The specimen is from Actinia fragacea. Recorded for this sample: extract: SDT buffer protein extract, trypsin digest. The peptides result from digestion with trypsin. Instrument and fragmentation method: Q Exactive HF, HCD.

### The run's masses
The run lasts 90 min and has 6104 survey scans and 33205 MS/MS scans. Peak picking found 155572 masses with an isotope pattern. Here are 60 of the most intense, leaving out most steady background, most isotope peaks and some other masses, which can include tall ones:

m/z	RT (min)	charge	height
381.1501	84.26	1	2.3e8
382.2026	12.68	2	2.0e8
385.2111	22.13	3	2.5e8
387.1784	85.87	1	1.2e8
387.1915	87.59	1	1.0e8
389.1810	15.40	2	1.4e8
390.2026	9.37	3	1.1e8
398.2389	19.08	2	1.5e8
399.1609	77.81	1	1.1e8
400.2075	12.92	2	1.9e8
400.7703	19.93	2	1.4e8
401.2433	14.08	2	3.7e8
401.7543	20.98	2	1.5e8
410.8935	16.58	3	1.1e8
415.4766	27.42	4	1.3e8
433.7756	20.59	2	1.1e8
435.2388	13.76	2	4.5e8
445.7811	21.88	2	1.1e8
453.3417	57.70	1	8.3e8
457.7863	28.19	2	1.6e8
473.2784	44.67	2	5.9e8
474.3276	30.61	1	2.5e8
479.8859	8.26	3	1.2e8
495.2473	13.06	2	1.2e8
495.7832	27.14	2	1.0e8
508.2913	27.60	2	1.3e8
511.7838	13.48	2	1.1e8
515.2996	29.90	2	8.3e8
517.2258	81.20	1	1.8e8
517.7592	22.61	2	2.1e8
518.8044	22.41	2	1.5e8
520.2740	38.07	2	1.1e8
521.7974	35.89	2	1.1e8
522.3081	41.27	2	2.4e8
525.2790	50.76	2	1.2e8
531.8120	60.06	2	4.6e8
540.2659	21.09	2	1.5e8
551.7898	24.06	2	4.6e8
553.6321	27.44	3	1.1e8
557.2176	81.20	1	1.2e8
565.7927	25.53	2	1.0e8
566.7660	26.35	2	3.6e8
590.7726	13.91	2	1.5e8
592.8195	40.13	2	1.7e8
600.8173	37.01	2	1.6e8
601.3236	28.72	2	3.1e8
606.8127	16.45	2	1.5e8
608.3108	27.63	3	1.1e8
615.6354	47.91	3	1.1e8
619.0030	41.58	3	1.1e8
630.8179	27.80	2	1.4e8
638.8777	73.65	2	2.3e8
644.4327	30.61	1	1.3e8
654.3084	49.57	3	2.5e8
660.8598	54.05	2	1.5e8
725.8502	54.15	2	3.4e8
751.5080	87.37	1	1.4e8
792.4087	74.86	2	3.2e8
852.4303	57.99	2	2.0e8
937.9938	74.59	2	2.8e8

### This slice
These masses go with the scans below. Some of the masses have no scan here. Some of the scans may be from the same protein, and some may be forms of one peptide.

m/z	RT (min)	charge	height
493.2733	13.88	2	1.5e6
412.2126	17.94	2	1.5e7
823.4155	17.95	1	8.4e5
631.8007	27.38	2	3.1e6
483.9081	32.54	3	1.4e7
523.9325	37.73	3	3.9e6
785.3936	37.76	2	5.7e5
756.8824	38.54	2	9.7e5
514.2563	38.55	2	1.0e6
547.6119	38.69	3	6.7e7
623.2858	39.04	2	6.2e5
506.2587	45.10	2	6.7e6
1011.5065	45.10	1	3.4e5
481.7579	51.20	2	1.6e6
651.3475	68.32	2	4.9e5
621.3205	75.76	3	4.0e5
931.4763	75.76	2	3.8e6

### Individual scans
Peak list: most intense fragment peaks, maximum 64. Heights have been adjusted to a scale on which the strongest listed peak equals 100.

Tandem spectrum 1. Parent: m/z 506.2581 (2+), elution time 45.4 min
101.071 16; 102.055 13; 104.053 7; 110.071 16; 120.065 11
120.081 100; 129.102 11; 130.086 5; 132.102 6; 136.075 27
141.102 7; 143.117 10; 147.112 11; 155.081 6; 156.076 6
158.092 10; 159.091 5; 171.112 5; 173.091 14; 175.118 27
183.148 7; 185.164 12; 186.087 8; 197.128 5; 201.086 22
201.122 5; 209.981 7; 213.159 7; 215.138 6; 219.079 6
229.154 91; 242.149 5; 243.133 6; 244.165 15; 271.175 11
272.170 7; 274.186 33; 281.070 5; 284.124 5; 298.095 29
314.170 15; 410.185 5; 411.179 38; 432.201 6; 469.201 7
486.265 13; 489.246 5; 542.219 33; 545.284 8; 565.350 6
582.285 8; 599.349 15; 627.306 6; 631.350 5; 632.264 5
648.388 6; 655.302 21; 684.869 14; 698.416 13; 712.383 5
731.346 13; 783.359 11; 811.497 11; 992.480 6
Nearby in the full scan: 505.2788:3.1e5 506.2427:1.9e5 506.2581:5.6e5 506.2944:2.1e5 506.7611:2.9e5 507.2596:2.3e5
Assignment: C(+57.02)HLMIQPL
P(correct): 0.99
From: Betaine--homocysteine S-methyltransferase 1-like (LOC116294619, A0A6P8HSE7, Actinia tenebrosa)
Fragment ions: 229.15 y2; 411.18 b3; 542.22 b4; 298.10 b2; 655.30 b5; 110.07 H immonium; 101.07 Q immonium; 783.36 b6; 104.05 M immonium; 432.20 b7-NH3++; 132.10 y1; 627.31 a5

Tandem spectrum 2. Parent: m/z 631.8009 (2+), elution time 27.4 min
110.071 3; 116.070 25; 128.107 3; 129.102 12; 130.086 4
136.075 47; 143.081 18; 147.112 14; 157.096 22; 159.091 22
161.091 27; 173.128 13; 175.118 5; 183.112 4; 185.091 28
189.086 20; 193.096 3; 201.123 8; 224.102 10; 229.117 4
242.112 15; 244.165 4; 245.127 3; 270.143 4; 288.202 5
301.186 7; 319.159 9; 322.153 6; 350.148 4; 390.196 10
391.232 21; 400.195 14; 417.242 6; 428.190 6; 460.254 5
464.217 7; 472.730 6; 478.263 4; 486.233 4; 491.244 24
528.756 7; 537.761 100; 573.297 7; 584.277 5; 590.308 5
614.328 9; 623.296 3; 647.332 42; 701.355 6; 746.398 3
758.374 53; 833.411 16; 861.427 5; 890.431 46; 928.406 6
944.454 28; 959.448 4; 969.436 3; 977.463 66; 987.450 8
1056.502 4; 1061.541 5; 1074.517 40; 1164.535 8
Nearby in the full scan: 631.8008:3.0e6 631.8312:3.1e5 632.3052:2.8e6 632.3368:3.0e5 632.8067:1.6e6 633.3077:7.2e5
Assignment: STPSGWGVTAGDK
P(correct): 0.99
From: Betaine--homocysteine S-methyltransferase 1-like (LOC116294619, A0A6P8HSE7, Actinia tenebrosa)
Fragment ions: 537.76 y11++; 977.46 y10; 890.43 y9; 647.33 y7; 1074.52 y11; 185.09 int PS; 161.09 a2; 491.24 y5; 159.09 W immonium; 157.10 int GV; 189.09 b2; 833.41 y8; 242.11 int PSG; 400.20 int GWGV; 147.11 y1; 173.13 int VT-CO; 129.10 y1-H2O; 390.20 y4; 224.10 int PSG-H2O; 319.16 y3; 201.12 int VT; 528.76 y11-H2O++; 428.19 int PSGW; 590.31 y6; 584.28 int PSGWGV; 959.45 y10-H2O; 130.09 y1-NH3; 183.11 int VT-H2O; 1056.50 y11-H2O

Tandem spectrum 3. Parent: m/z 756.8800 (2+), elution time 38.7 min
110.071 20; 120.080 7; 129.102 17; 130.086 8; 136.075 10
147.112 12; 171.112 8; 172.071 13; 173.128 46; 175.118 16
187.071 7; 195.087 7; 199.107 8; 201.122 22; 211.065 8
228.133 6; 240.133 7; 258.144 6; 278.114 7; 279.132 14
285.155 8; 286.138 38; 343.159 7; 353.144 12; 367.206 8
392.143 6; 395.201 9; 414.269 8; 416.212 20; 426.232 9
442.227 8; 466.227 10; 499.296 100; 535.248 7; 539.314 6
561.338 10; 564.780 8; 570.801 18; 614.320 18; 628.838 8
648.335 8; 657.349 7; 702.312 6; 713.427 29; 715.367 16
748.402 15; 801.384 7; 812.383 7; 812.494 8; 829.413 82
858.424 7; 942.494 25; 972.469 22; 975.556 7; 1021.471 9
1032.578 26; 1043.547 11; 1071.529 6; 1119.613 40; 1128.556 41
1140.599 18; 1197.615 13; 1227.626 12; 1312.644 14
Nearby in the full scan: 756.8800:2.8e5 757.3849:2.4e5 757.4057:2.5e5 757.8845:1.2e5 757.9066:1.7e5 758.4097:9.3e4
Assignment: ADVVGVNC(+57.02)HFGPIK
P(correct): 0.99
From: Betaine--homocysteine S-methyltransferase 1-like (LOC116294619, A0A6P8HSE7, Actinia tenebrosa)
Fragment ions: 1128.56 y10; 286.14 b3; 972.47 y8; 110.07 H immonium; 614.32 y11++; 129.10 y1-H2O; 147.11 y1; 1227.63 y11; 561.34 y5; 564.78 y10++; 130.09 y1-NH3; 414.27 y4; 442.23 b5; 120.08 F immonium; 858.42 y7; 187.07 b2; 1071.53 y9; 258.14 a3

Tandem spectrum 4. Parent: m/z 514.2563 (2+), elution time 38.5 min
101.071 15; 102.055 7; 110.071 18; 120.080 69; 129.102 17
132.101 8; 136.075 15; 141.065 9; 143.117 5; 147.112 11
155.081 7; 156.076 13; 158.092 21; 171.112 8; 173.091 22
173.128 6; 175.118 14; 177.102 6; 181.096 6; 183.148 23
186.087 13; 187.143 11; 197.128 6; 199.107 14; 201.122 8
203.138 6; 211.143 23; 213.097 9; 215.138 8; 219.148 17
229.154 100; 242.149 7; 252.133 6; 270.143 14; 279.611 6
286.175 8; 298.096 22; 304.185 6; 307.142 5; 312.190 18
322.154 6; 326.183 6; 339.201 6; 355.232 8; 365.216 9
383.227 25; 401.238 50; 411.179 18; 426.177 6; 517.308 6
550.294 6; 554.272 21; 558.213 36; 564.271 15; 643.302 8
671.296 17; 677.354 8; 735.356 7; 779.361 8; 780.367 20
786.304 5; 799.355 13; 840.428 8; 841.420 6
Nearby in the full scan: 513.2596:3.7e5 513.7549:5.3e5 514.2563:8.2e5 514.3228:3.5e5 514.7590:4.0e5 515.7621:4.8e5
Relative to scan 1, the neutral mass is about 16.00 Da heavier. Shared peaks include scan 1's b2, b3, y1 and y2. Moved by the same mass: scan 1's b4 to 558.21, b5 to 671.30, b6 to 799.36.
Assignment: C(+57.02)HLM(+15.99)IQPL
P(correct): 0.99
From: Betaine--homocysteine S-methyltransferase 1-like (LOC116294619, A0A6P8HSE7, Actinia tenebrosa)
Fragment ions: 229.15 y2; 558.21 b4; 211.14 y2-H2O; 298.10 b2; 411.18 b3; 110.07 H immonium; 671.30 b5; 101.07 Q immonium; 799.36 b6; 643.30 a5; 132.10 y1; 735.36 b6-CH4SO; 279.61 b4++; 339.20 y3-H2O

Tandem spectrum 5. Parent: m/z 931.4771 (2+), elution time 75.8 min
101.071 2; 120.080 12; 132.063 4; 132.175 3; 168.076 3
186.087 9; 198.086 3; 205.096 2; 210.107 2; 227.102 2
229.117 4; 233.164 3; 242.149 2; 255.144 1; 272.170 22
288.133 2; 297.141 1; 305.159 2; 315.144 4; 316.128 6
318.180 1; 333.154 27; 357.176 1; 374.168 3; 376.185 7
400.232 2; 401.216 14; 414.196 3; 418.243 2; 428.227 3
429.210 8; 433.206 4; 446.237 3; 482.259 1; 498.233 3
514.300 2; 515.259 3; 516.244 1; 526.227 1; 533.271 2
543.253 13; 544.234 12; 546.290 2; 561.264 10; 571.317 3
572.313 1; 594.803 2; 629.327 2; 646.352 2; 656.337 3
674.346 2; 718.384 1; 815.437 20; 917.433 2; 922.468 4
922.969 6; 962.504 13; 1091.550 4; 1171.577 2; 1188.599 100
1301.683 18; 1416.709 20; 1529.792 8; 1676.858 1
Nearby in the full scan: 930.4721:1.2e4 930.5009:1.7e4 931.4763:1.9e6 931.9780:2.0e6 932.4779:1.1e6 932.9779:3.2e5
Assignment: QGFIDLPEFPFGLEPR
P(correct): 0.99
From: Betaine--homocysteine S-methyltransferase 1-like (LOC116294619, A0A6P8HSE7, Actinia tenebrosa)
Fragment ions: 1188.60 y10; 333.15 b3; 272.17 y2; 815.44 y7; 1416.71 y12; 1301.68 y11; 401.22 y3; 543.25 b5-H2O; 962.50 y8; 544.23 b5-NH3; 120.08 F immonium; 561.26 b5; 186.09 b2; 1529.79 y13; 429.21 b4-NH3; 376.19 int FID; 316.13 b3-NH3; 922.97 parent-NH3++; 433.21 int GFID; 1091.55 y9; 922.47 parent-H2O++; 315.14 b3-H2O; 229.12 int ID; 656.34 b6-H2O; 168.08 b2-H2O; 428.23 b4-H2O; 446.24 b4; 374.17 int PEF; 571.32 y5; 646.35 a6; 227.10 int PE; 305.16 a3; 674.35 b6; 533.27 a5; 205.10 int GF; 514.30 y4; 594.80 y10++; 418.24 a4; 1171.58 y10-NH3; 101.07 a1; 255.14 y2-NH3; 718.38 y6; 318.18 int GFI; 1676.86 y14

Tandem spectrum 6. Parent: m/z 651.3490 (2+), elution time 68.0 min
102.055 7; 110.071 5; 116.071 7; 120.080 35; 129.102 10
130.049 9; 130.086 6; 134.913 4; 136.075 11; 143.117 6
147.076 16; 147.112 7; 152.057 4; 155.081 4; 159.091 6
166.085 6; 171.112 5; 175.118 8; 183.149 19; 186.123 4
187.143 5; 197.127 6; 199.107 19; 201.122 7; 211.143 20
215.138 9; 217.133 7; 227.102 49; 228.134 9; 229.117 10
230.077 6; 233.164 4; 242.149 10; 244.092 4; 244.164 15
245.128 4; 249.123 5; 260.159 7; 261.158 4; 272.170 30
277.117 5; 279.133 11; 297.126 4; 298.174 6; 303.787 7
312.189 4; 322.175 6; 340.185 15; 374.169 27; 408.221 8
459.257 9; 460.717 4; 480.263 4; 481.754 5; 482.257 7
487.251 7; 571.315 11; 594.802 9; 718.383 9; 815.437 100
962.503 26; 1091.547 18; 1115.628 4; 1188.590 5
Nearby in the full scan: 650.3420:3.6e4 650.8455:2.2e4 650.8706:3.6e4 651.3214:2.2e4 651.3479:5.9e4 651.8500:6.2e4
Relative to scan 5, the neutral mass is about 560.26 Da lighter. Recurring here: scan 5's y2, y5, y6, y7, y8, y9, y10 and y10++.
Assignment: LPEFPFGLEPR
P(correct): 0.99
From: Betaine--homocysteine S-methyltransferase 1-like (LOC116294619, A0A6P8HSE7, Actinia tenebrosa)
Fragment ions: 815.44 y7; 227.10 int PE; 120.08 F immonium; 272.17 y2; 374.17 int PEF; 962.50 y8; 211.14 b2; 199.11 int PE-CO; 183.15 a2; 1091.55 y9; 340.19 b3; 571.32 y5; 459.26 a4; 718.38 y6; 594.80 y10++; 408.22 y7++; 175.12 y1; 102.06 E immonium; 217.13 int FP-CO; 487.25 b4; 143.12 int GL-CO; 322.18 b3-H2O; 277.12 int EF; 249.12 int EF-CO; 1188.59 y10; 481.75 y8++; 171.11 int GL; 312.19 a3; 245.13 int FP

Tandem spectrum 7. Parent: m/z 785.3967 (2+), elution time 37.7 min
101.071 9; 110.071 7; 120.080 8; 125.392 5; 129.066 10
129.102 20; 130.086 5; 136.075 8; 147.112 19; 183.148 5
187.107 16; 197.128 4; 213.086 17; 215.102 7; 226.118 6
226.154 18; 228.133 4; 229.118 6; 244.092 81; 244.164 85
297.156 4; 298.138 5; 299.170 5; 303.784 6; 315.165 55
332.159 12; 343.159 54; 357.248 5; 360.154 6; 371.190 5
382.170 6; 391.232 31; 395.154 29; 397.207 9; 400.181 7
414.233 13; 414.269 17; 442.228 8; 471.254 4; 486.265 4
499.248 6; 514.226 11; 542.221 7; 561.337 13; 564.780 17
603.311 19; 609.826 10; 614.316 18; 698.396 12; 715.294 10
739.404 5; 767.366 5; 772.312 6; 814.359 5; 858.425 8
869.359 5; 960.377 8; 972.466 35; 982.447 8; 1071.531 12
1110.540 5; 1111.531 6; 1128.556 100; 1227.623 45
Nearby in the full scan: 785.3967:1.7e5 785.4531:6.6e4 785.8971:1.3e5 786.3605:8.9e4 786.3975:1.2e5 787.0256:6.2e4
Against scan 3, the neutral mass is about 57.03 Da heavier. Shared peaks include scan 3's y5, y7, y8, y9, y10, y10++, y11 and y11++. Shifted by that mass: that scan's b5 to 499.25 (b6 here).
Assignment: GADVVGVNC(+57.02)HFGPIK
P(correct): 0.95
From: Betaine--homocysteine S-methyltransferase 1-like (LOC116294619, A0A6P8HSE7, Actinia tenebrosa)
Fragment ions: 1128.56 y10; 244.09 b3; 315.17 a4; 343.16 b4; 1227.62 y11; 972.47 y8; 129.10 y1-H2O; 147.11 y1; 614.32 y11++; 564.78 y10++; 414.27 y4; 187.11 int DV-CO; 561.34 y5; 414.23 a5; 1071.53 y9; 698.40 y6; 129.07 b2; 101.07 a2; 858.43 y7; 120.08 F immonium; 442.23 b5; 110.07 H immonium; 215.10 int DV; 1111.53 y10-NH3; 499.25 b6; 130.09 y1-NH3; 357.25 y3; 371.19 int DVVG; 471.25 a6

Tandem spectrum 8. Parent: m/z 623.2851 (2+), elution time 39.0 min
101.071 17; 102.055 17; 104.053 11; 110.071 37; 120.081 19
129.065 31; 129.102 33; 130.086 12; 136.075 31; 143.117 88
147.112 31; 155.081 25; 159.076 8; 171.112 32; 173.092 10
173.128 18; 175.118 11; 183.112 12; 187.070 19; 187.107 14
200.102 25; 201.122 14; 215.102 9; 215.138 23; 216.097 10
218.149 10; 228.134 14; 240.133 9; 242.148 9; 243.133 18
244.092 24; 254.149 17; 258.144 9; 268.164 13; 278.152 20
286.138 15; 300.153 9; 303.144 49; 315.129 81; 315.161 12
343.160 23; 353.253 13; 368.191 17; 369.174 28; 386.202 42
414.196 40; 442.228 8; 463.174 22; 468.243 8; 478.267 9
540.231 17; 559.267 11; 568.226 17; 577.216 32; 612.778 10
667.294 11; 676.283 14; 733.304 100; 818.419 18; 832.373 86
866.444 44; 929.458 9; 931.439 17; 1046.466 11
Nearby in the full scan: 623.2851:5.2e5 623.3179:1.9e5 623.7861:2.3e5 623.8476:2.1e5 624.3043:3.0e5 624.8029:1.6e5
Assignment: AGADVVGVNC(+57.02)HF
P(correct): 0.99
From: Betaine--homocysteine S-methyltransferase 1-like (LOC116294619, A0A6P8HSE7, Actinia tenebrosa)
Fragment ions: 733.30 y6; 832.37 y7; 315.13 b4; 303.14 y2; 386.20 a5; 414.20 b5; 110.07 H immonium; 577.22 y4; 129.07 b2; 200.10 b3; 244.09 int GAD; 343.16 int GADV; 463.17 y3; 187.07 int AD; 120.08 F immonium; 101.07 a2; 931.44 y8; 286.14 int ADV; 676.28 y5; 187.11 int DV-CO; 1046.47 y9; 215.10 int DV; 159.08 int AD-CO

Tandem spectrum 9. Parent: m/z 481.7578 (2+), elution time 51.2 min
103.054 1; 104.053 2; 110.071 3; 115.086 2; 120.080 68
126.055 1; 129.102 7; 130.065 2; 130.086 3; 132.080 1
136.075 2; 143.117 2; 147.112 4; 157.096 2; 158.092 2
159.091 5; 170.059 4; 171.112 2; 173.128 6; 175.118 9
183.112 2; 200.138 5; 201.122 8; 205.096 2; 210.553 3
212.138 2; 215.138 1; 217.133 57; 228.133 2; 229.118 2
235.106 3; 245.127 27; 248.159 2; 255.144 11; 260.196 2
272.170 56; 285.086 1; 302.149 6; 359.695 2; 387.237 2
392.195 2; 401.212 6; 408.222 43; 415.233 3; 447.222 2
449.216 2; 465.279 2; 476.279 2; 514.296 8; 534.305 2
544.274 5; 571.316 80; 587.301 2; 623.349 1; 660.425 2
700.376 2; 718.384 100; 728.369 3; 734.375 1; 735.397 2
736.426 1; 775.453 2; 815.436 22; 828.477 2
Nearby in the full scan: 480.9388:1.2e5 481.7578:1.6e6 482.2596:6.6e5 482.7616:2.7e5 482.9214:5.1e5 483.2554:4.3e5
Relative to scan 6, the neutral mass is about 339.18 Da lighter. Recurring here: that scan's y1, y2, y5, y6, y7 and y7++.
Assignment: FPFGLEPR
P(correct): 0.99
From: Betaine--homocysteine S-methyltransferase 1-like (LOC116294619, A0A6P8HSE7, Actinia tenebrosa)
Fragment ions: 718.38 y6; 571.32 y5; 120.08 F immonium; 217.13 a2; 272.17 y2; 408.22 y7++; 245.13 b2; 815.44 y7; 255.14 y2-NH3; 175.12 y1; 514.30 y4; 302.15 int PFG; 401.21 y3; 544.27 int PFGLE; 415.23 int PFGL; 359.70 y6++; 449.22 b4; 143.12 int GL-CO; 158.09 y1-NH3; 700.38 y6-H2O; 392.20 b3; 447.22 int FGLE; 171.11 int GL; 205.10 int FG

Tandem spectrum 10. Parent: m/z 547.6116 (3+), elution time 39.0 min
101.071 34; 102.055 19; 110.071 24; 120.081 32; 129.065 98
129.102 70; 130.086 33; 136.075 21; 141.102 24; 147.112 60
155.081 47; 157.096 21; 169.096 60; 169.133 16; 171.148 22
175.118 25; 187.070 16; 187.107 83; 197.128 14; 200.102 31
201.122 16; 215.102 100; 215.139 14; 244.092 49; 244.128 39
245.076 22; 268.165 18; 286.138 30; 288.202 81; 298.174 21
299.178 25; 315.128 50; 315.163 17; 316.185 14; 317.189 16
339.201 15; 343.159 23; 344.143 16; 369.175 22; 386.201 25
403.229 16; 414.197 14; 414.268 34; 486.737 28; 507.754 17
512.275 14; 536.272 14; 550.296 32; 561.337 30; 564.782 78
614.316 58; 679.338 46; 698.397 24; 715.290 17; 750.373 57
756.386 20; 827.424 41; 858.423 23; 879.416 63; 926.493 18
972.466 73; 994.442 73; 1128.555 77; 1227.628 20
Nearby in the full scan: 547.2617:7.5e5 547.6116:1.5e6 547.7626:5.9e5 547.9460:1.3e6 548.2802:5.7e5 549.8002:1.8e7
Against scan 7, the neutral mass is about 71.03 Da heavier. Recurring here: scan 7's y5, y6, y7, y8, y10, y10++, y11 and y11++. Shifted by that mass: scan 7's b2 to 200.10 (b3 here), b3 to 315.13 (b4 here), b4 to 414.20 (b5 here).
Assignment: AGADVVGVNC(+57.02)HFGPIK
P(correct): 0.99
From: Betaine--homocysteine S-methyltransferase 1-like (LOC116294619, A0A6P8HSE7, Actinia tenebrosa)
Fragment ions: 129.07 b2; 564.78 y10++; 1128.56 y10; 972.47 y8; 129.10 y1-H2O; 147.11 y1; 614.32 y11++; 315.13 b4; 244.09 int GAD; 101.07 a2; 414.27 y4; 130.09 y1-NH3; 120.08 F immonium; 200.10 b3; 286.14 int ADV; 561.34 y5; 486.74 y8++; 386.20 a5; 698.40 y6; 110.07 H immonium; 858.42 y7; 343.16 int GADV; 1227.63 y11; 268.17 int GPI; 414.20 b5; 536.27 y9++

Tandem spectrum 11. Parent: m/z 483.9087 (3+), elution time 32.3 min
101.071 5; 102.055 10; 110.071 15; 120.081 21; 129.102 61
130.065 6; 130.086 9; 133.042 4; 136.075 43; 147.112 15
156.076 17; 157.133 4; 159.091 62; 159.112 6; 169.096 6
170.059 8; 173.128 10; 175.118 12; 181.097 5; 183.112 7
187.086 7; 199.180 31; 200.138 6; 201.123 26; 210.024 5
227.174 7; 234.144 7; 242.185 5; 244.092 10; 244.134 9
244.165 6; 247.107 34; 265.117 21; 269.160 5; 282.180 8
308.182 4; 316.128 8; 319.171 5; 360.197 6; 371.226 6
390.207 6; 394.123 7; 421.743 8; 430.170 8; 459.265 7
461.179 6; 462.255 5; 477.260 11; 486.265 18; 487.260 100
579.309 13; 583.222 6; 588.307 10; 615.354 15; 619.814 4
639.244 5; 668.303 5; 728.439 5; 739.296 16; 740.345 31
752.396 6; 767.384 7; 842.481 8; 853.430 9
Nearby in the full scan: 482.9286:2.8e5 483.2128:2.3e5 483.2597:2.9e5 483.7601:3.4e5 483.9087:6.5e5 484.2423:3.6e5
Assignment: EYWENLKPASGR
P(correct): 0.99
From: Betaine--homocysteine S-methyltransferase 1-like (LOC116294619, A0A6P8HSE7, Actinia tenebrosa)
Fragment ions: 487.26 y5; 159.09 W immonium; 136.08 Y immonium; 265.12 a2; 486.27 y9++; 615.35 y6; 579.31 y10++; 175.12 y1; 477.26 y9-H2O++; 244.09 int EN; 102.06 a1; 244.13 y5++; 842.48 y8; 316.13 int WE; 421.74 y8++; 430.17 int WEN; 390.21 y4; 169.10 int PA; 461.18 b3-H2O; 728.44 y7; 242.19 int LK; 319.17 y3; 308.18 y6++

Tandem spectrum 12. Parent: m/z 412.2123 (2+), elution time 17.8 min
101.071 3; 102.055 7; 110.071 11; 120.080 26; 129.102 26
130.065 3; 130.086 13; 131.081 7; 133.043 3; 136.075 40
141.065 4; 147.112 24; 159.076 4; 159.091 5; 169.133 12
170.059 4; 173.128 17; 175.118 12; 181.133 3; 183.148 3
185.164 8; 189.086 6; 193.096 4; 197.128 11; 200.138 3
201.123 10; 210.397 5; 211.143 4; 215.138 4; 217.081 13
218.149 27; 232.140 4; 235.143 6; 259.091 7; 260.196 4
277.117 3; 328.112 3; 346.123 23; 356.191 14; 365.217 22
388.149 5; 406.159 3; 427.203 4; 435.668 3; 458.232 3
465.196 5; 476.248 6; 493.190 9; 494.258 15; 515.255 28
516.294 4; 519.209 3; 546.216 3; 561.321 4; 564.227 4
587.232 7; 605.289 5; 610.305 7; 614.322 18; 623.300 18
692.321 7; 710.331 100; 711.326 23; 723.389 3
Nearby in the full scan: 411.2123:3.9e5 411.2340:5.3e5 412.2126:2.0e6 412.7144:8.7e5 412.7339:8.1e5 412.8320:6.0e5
Assignment: ISEEFAK
P(correct): 0.99
From: Betaine--homocysteine S-methyltransferase 1-like (LOC116294619, A0A6P8HSE7, Actinia tenebrosa)
Fragment ions: 710.33 y6; 218.15 y2; 129.10 y1-H2O; 120.08 F immonium; 147.11 y1; 346.12 int SEE; 365.22 y3; 623.30 y5; 173.13 a2; 494.26 y4; 217.08 int SE; 130.09 y1-NH3; 201.12 b2; 493.19 int SEEF; 102.06 E immonium; 692.32 y6-H2O; 259.09 int EE; 189.09 int SE-CO; 476.25 y4-H2O; 605.29 y5-H2O; 388.15 int EEF-H2O; 200.14 y2-H2O; 328.11 int SEE-H2O; 277.12 int EF; 406.16 int EEF

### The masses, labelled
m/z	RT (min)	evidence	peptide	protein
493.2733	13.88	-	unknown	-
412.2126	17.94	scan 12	ISEEFAK	Betaine--homocysteine S-methyltransferase 1-like (A0A6P8HSE7)
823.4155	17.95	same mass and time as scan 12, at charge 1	ISEEFAK	Betaine--homocysteine S-methyltransferase 1-like (A0A6P8HSE7)
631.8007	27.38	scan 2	STPSGWGVTAGDK	Betaine--homocysteine S-methyltransferase 1-like (A0A6P8HSE7)
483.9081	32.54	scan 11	EYWENLKPASGR	Betaine--homocysteine S-methyltransferase 1-like (A0A6P8HSE7)
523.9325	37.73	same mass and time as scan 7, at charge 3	GADVVGVNC(+57.02)HFGPIK	Betaine--homocysteine S-methyltransferase 1-like (A0A6P8HSE7)
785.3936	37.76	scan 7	GADVVGVNC(+57.02)HFGPIK	Betaine--homocysteine S-methyltransferase 1-like (A0A6P8HSE7)
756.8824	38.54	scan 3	ADVVGVNC(+57.02)HFGPIK	Betaine--homocysteine S-methyltransferase 1-like (A0A6P8HSE7)
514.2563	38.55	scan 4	C(+57.02)HLM(+15.99)IQPL	Betaine--homocysteine S-methyltransferase 1-like (A0A6P8HSE7)
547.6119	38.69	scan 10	AGADVVGVNC(+57.02)HFGPIK	Betaine--homocysteine S-methyltransferase 1-like (A0A6P8HSE7)
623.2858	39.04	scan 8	AGADVVGVNC(+57.02)HF	Betaine--homocysteine S-methyltransferase 1-like (A0A6P8HSE7)
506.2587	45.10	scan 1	C(+57.02)HLMIQPL	Betaine--homocysteine S-methyltransferase 1-like (A0A6P8HSE7)
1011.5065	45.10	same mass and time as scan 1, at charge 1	C(+57.02)HLMIQPL	Betaine--homocysteine S-methyltransferase 1-like (A0A6P8HSE7)
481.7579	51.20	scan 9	FPFGLEPR	Betaine--homocysteine S-methyltransferase 1-like (A0A6P8HSE7)
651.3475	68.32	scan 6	LPEFPFGLEPR	Betaine--homocysteine S-methyltransferase 1-like (A0A6P8HSE7)
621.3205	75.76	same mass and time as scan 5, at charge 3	QGFIDLPEFPFGLEPR	Betaine--homocysteine S-methyltransferase 1-like (A0A6P8HSE7)
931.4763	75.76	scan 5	QGFIDLPEFPFGLEPR	Betaine--homocysteine S-methyltransferase 1-like (A0A6P8HSE7)

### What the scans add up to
- Scans 1, 2, 3, 4, 5, 6, 7, 8, 9, 10, 11 and 12: 11 peptides of Betaine--homocysteine S-methyltransferase 1-like (LOC116294619, A0A6P8HSE7, Actinia tenebrosa). These scans cover residues 202-217, 236-243, 253-268, 304-310, 344-355 and 362-374 of its 404 residues.